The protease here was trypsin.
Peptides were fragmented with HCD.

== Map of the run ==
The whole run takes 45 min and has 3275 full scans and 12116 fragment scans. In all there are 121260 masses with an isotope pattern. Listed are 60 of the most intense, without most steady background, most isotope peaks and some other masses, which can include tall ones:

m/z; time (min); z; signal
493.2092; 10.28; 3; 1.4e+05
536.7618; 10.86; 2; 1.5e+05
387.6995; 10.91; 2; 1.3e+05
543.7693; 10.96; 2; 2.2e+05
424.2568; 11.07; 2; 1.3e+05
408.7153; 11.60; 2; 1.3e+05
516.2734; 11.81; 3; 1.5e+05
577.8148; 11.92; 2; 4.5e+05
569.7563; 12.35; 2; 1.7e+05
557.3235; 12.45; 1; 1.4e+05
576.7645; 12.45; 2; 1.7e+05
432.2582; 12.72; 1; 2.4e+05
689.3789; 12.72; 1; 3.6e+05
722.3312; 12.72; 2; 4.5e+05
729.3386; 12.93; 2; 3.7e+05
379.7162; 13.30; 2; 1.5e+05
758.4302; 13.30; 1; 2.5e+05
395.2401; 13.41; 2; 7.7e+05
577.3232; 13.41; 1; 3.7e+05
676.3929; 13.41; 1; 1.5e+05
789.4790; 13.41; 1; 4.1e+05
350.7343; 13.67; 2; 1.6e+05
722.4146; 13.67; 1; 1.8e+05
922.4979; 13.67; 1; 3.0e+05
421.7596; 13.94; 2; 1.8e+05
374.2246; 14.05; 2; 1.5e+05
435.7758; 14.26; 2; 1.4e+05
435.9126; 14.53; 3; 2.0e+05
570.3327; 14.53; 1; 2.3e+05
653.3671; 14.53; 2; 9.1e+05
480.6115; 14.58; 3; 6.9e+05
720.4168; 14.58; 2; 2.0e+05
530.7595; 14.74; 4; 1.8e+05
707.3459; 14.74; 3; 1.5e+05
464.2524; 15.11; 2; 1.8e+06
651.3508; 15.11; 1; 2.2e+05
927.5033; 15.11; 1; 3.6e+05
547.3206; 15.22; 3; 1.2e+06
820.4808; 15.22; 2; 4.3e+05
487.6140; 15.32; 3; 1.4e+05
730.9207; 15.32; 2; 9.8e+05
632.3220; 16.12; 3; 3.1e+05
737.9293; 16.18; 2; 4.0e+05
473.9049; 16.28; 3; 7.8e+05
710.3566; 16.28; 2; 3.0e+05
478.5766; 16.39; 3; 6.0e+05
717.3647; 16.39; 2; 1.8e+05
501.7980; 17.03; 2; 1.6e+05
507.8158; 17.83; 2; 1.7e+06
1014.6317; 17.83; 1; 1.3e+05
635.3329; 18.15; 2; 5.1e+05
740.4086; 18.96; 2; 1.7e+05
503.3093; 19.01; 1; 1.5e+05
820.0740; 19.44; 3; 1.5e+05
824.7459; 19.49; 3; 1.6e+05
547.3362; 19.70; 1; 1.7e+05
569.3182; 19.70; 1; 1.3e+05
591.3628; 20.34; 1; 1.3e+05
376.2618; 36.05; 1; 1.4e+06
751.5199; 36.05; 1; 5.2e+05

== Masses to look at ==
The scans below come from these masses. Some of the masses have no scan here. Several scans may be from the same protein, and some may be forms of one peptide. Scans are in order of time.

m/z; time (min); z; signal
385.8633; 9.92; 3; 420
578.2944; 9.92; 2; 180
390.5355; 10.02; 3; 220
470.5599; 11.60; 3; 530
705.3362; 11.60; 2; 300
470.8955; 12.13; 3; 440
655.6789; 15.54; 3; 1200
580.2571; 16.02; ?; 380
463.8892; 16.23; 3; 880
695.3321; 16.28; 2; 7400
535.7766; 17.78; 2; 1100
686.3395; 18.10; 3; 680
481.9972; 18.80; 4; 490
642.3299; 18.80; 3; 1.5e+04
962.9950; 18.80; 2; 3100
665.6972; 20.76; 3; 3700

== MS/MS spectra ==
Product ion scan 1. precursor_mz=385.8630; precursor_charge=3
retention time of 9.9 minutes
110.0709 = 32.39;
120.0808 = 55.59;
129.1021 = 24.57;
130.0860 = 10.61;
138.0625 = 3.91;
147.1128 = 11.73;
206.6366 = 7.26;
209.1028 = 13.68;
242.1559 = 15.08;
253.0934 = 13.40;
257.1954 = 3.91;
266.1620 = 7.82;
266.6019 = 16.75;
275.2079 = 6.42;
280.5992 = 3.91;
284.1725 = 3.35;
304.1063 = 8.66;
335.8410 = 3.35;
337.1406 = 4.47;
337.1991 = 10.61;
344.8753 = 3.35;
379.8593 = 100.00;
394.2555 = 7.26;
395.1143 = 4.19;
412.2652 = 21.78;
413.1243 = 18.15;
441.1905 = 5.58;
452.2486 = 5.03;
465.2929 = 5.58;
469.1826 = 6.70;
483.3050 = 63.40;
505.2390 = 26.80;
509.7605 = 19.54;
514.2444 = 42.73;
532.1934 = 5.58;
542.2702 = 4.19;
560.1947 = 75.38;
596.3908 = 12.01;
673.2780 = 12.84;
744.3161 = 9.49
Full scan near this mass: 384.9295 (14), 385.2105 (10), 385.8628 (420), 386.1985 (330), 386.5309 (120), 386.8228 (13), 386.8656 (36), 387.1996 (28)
Suggested sequence: HDC(+57.02)FLAHKK
ID confidence: confident, 99%
Annotated peaks: 110.07 immonium H, 120.08 immonium F, 129.10 y1-H2O, 130.09 y1-NH3, 147.11 y1, 206.64 y3++, 209.10 internal AH, 242.16 y4++, 253.09 b2, 257.20 y2-H2O, 266.16 internal HK, 275.21 y2, 280.60 b4++, 337.14 b5++, 337.20 internal AHK, 379.86 precursor-H2O+++, 394.26 y3-H2O, 395.11 b3-H2O, 412.27 y3, 413.12 b3, 441.19 b7++, 452.25 y7++, 465.29 y4-H2O, 483.31 y4, 505.24 b8++, 509.76 y8++, 560.19 b4, 596.39 y5, 673.28 b5, 744.32 b6

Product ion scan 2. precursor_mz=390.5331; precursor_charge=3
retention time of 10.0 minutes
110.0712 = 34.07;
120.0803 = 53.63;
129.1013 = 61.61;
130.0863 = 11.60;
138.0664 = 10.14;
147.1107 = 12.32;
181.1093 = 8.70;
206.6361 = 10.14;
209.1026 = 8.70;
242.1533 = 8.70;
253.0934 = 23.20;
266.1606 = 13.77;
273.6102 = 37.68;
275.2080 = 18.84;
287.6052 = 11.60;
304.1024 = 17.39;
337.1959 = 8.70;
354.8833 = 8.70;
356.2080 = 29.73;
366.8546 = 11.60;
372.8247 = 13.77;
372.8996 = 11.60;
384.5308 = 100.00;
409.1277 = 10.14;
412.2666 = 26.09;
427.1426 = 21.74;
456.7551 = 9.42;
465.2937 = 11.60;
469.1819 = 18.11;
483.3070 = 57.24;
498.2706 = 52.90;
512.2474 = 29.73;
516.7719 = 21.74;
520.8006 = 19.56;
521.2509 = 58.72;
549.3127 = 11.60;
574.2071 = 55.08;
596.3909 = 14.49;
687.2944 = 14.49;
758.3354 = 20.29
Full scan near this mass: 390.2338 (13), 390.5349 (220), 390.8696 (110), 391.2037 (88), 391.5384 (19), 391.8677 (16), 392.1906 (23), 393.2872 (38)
Relative to scan 1, this peptide measures about 14.01 Da heavier. Shared peaks include that scan's b2, y1, y2, y3, y3++, y4, y4++ and y5. Shifted by that mass, divided by the ion's charge: scan 1's b3 to 427.14, b4 to 574.21, b4++ to 287.61, b5 to 687.29, b6 to 758.34.
Suggested sequence: HDC(+71.04)FLAHKK
ID confidence: probable, 90%
Annotated peaks: 110.07 immonium H, 120.08 immonium F, 129.10 y1-H2O, 130.09 y1-NH3, 147.11 y1, 181.11 internal AH-CO, 206.64 y3++, 209.10 internal AH, 242.15 y4++, 253.09 b2, 266.16 internal HK, 275.21 y2, 287.61 b4++, 337.20 internal AHK, 384.53 precursor-H2O+++, 409.13 b3-H2O, 412.27 y3, 427.14 b3, 465.29 y4-H2O, 483.31 y4, 512.25 b8++, 516.77 y8++, 574.21 b4, 596.39 y5, 687.29 b5, 758.34 b6

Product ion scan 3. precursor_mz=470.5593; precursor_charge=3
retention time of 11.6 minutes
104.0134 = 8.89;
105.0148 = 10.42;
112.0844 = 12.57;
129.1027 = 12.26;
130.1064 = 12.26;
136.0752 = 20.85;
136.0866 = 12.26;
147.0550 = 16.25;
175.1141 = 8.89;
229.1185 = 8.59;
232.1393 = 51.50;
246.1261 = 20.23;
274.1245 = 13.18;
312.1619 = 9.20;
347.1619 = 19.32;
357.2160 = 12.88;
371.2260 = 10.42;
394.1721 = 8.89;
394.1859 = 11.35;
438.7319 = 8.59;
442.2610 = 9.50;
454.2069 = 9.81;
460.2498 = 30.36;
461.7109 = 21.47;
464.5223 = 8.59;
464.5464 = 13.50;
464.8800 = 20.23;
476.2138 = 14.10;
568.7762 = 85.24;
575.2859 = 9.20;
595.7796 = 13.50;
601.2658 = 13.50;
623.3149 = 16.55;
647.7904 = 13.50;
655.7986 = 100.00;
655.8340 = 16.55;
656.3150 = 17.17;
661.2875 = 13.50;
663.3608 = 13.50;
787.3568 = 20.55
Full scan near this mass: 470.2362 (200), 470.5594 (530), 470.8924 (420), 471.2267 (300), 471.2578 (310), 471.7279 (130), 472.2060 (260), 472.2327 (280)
Suggested sequence: VC(+71.04)NRNEYLDGR
ID confidence: probable, 90%
Annotated peaks: 136.08 immonium Y, 229.12 internal LD, 232.14 y2, 246.13 a2, 274.12 b2, 312.16 y5++, 347.16 y3, 394.19 b6++, 460.25 y4, 464.55 precursor-H2O+++, 464.88 precursor-NH3+++, 568.78 y9++, 623.31 y5, 655.80 y10++, 787.36 b6

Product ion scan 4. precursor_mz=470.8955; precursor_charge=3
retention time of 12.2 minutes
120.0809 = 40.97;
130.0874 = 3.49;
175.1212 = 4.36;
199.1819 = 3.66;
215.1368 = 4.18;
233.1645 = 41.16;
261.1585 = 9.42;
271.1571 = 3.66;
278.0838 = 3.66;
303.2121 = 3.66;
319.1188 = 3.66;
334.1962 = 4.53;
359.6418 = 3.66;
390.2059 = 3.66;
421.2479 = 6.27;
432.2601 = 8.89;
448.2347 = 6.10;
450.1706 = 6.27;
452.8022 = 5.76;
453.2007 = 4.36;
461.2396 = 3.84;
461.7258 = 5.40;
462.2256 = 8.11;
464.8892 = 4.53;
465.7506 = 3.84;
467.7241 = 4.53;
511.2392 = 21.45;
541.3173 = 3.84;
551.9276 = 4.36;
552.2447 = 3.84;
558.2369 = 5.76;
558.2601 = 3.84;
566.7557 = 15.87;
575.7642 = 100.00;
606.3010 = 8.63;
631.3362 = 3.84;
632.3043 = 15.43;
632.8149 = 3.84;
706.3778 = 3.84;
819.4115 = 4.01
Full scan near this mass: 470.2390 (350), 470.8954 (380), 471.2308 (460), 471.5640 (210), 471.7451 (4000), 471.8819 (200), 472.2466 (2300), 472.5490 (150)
Suggested sequence: FIESDNVC(+71.04)EKR
ID confidence: probable, 90%
Annotated peaks: 120.08 immonium F, 175.12 y1, 233.16 a2, 261.16 b2, 303.21 y2, 390.21 b3, 432.26 y3, 464.89 precursor-H2O+++, 467.72 y7++, 511.24 y8++, 566.76 y9-H2O++, 575.76 y9++, 606.30 y4, 632.30 y10++, 819.41 y6

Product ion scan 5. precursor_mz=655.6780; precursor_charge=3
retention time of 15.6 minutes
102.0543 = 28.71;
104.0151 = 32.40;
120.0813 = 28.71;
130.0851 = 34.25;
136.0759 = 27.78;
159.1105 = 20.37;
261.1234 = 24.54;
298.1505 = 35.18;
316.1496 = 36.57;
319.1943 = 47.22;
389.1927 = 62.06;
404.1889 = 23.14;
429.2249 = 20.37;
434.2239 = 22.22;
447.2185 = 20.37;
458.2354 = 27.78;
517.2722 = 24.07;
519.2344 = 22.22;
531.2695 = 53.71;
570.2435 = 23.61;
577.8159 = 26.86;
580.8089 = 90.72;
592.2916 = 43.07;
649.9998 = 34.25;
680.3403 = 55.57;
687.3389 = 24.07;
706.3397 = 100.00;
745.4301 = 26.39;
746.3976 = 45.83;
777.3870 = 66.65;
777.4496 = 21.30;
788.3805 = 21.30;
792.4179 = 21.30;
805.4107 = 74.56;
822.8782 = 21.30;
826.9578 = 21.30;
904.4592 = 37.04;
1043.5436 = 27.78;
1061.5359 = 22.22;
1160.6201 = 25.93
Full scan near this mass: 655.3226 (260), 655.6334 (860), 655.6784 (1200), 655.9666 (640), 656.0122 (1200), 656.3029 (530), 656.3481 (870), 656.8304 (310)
Suggested sequence: FAHYIITSQVVNSADTAK
ID confidence: probable, 90%
Annotated peaks: 120.08 immonium F, 130.09 y1-NH3, 136.08 immonium Y, 319.19 y3, 434.22 y4, 458.24 b8-H2O++, 519.23 b4, 531.27 b9++, 580.81 b10++, 592.29 y6, 650.00 precursor-NH3+++, 706.34 y7, 788.38 y8-NH3, 805.41 y8, 904.46 y9, 1043.54 b9-H2O, 1061.54 b9, 1160.62 b10

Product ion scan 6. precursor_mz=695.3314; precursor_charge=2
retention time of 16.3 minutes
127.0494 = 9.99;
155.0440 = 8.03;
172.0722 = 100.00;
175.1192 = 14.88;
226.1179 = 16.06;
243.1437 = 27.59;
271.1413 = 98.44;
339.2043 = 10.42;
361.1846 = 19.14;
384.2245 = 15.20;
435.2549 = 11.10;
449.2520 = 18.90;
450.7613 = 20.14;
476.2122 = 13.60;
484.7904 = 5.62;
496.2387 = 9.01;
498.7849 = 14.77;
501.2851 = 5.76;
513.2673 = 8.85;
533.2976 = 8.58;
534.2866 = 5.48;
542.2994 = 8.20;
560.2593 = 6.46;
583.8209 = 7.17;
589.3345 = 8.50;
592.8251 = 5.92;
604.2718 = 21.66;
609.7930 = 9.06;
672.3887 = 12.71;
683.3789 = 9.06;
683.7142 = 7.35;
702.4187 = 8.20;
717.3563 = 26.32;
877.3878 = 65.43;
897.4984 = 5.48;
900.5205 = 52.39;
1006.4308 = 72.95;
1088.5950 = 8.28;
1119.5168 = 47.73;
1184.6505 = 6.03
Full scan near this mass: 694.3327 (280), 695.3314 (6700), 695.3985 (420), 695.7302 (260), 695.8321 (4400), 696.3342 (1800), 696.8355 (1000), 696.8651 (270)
Suggested sequence: GNVLEC(+57.02)LQDGER
ID confidence: confident, 99%
Annotated peaks: 155.04 b2-NH3, 172.07 b2, 175.12 y1, 243.14 a3, 271.14 b3, 361.18 y3, 384.22 b4, 476.21 y4, 496.24 b5-NH3, 513.27 b5, 560.26 y9++, 604.27 y5, 609.79 y10++, 717.36 y6, 877.39 y7, 1006.43 y8, 1119.52 y9

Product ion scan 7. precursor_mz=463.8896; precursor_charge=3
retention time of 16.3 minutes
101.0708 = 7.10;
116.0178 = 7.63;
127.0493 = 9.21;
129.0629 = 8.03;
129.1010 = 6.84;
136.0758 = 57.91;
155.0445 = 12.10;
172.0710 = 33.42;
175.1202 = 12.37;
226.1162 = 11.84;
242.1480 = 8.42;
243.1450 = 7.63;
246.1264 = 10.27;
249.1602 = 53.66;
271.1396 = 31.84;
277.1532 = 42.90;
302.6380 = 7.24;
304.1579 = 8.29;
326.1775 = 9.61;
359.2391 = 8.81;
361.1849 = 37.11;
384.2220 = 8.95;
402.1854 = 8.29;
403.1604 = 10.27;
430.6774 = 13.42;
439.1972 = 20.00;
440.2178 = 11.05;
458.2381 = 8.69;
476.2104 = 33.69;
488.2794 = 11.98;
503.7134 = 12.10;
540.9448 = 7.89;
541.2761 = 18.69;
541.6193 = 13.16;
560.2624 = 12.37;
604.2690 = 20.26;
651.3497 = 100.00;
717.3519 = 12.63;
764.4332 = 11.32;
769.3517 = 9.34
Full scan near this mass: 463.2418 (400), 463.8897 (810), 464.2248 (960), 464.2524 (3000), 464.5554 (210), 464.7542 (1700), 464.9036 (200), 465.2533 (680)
Same neutral mass as scan 6, in a different charge state and at about the same time. Shared peaks include that scan's b3, b4, y1, y3, y4, y5, y6 and y9++.
Suggested sequence: GNVLEC(+57.02)LQDGER
ID confidence: confident, 99%
Annotated peaks: 101.07 immonium Q, 155.04 b2-NH3, 172.07 b2, 175.12 y1, 243.15 a3, 271.14 b3, 302.64 y5++, 304.16 y2, 361.18 y3, 384.22 b4, 430.68 y7-NH3++, 439.20 y7++, 476.21 y4, 503.71 y8++, 560.26 y9++, 604.27 y5, 717.35 y6, 769.35 b7-NH3
Probably mixed in: YLYEIAR (2+, m/z 464.25): 277.15 b2, 359.24 y3, 440.22 b3, 488.28 y4, 651.35 y5, 764.43 y6

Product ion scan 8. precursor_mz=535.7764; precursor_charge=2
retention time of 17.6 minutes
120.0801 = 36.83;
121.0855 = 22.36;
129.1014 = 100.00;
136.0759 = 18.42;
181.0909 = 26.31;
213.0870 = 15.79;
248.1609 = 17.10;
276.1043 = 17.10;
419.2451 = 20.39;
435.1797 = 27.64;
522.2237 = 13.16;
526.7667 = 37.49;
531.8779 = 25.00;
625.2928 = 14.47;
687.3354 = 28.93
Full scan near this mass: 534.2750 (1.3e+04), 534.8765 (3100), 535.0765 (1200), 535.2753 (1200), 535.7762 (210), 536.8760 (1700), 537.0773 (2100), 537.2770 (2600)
Suggested sequence: KEDSIYSTK
ID confidence: possible, 60%
Annotated peaks: 129.10 y1-H2O, 136.08 immonium Y, 248.16 y2, 526.77 precursor-H2O++

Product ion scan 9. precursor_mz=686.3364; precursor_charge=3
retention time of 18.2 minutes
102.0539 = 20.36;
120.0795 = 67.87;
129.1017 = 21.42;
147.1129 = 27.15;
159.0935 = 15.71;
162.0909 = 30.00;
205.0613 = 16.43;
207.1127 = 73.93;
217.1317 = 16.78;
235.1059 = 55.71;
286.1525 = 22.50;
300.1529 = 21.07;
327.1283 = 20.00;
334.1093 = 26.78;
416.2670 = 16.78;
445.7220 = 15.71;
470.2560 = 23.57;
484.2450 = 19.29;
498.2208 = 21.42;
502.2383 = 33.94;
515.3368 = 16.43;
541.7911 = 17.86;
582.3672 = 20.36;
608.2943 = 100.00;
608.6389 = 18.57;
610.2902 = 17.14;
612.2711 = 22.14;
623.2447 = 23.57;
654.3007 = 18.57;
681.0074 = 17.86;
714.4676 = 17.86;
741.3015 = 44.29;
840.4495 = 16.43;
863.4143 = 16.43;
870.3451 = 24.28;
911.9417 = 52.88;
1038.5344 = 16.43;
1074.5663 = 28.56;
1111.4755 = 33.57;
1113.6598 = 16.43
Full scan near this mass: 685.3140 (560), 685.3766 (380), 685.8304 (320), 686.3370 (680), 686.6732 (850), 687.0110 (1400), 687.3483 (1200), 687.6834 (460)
Suggested sequence: FSPEKFPLAGLEENYC(+57.02)R
ID confidence: probable, 90%
Annotated peaks: 102.05 immonium E, 120.08 immonium F, 207.11 a2, 235.11 b2, 286.15 b5-H2O++, 498.22 y3, 608.29 y15+++, 741.30 y5, 863.41 y14++, 870.35 y6, 911.94 y15++, 1074.57 b10, 1111.48 y9

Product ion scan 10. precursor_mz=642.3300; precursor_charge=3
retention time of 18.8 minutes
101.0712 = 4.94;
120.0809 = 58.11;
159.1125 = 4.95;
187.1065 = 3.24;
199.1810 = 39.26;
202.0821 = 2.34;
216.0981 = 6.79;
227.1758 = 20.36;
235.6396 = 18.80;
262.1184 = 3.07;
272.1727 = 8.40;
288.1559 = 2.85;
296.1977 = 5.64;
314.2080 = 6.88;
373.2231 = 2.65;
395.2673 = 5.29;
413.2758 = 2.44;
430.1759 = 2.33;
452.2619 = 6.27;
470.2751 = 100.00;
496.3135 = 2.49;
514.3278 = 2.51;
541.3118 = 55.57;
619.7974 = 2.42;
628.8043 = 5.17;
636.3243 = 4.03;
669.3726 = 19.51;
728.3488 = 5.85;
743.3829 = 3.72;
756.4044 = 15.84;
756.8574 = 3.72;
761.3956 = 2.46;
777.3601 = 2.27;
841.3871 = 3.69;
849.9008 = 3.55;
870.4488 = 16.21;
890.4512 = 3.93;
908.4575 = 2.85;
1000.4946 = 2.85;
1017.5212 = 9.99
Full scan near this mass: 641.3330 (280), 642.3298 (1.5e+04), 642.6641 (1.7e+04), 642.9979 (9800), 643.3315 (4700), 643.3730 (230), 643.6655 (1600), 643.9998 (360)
Suggested sequence: IISVTC(+57.02)SFFNSQAPTPR
ID confidence: confident, 99%
Annotated peaks: 101.07 immonium Q, 120.08 immonium F, 199.18 a2, 202.08 internal NS, 216.10 internal SQ, 227.18 b2, 235.64 y4++, 262.12 internal FN, 272.17 y2, 288.16 internal SVT, 296.20 b3-H2O, 314.21 b3, 373.22 y3, 395.27 b4-H2O, 413.28 b4, 452.26 y4-H2O, 470.28 y4, 496.31 b5-H2O, 514.33 b5, 541.31 y5, 636.32 precursor-H2O+++, 669.37 y6, 743.38 b7-H2O, 756.40 y7, 756.86 y13++, 761.40 b7, 841.39 y15-NH3++, 849.90 y15++, 870.45 y8, 890.45 b8-H2O, 908.46 b8, 1000.49 y9-NH3, 1017.52 y9

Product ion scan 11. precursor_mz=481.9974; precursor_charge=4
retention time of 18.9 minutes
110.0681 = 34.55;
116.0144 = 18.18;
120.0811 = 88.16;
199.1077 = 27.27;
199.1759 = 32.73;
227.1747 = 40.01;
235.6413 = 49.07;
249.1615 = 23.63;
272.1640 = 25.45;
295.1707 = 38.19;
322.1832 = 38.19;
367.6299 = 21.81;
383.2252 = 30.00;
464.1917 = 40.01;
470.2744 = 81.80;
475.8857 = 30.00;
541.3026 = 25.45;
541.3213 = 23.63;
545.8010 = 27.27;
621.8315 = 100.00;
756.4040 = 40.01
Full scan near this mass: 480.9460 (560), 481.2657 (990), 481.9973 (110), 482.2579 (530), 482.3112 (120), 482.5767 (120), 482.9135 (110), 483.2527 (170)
The same neutral mass as scan 10, in a different charge state and at about the same time. Recurring here: that scan's b2, y4, y4++ and y7.
Suggested sequence: IISVTC(+57.02)SFFNSQAPTPR
ID confidence: probable, 90%
Annotated peaks: 120.08 immonium F, 227.17 b2, 235.64 y4++, 470.27 y4, 756.40 y7

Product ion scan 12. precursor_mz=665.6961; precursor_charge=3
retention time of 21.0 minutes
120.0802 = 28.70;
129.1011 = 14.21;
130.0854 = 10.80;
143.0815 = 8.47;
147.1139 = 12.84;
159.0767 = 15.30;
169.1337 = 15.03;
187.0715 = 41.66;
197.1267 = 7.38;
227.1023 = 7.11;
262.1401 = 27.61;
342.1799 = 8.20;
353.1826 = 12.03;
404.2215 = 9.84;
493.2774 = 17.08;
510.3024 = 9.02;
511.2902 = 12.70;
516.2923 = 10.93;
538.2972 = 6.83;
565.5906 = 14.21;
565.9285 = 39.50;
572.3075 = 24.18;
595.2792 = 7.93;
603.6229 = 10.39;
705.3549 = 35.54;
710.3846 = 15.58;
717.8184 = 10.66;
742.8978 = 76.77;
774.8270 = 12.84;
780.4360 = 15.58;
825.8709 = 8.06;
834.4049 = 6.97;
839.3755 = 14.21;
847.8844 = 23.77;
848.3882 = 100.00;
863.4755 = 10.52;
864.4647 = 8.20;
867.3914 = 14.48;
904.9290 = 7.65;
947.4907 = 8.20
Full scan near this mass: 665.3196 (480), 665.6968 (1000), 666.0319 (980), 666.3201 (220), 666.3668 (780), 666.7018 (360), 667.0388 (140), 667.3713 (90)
Suggested sequence: AAPASIPPFPVLEPVTSC(+71.04)K
ID confidence: unlikely, 35%
Annotated peaks: 120.08 immonium F, 129.10 y1-H2O, 130.09 y1-NH3, 143.08 b2, 147.11 y1, 342.18 internal PPF, 353.18 y6++, 493.28 b6-H2O, 511.29 b6, 572.31 y10++, 705.35 y6, 742.90 y13++, 834.40 y7, 947.49 y8

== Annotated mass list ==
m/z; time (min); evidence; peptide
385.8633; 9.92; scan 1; HDC(+57.02)FLAHKK
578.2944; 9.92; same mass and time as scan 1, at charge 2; HDC(+57.02)FLAHKK
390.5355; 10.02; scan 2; HDC(+71.04)FLAHKK
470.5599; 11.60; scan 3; VC(+71.04)NRNEYLDGR
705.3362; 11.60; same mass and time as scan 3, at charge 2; VC(+71.04)NRNEYLDGR
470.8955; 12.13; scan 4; FIESDNVC(+71.04)EKR
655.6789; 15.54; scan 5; FAHYIITSQVVNSADTAK
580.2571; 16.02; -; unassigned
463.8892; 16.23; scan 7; GNVLEC(+57.02)LQDGER
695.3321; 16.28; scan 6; GNVLEC(+57.02)LQDGER
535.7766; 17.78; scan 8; KEDSIYSTK (uncertain)
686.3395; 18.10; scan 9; FSPEKFPLAGLEENYC(+57.02)R
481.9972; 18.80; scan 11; IISVTC(+57.02)SFFNSQAPTPR
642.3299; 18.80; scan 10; IISVTC(+57.02)SFFNSQAPTPR
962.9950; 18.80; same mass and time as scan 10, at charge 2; IISVTC(+57.02)SFFNSQAPTPR
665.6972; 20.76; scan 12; AAPASIPPFPVLEPVTSC(+71.04)K (only a guess)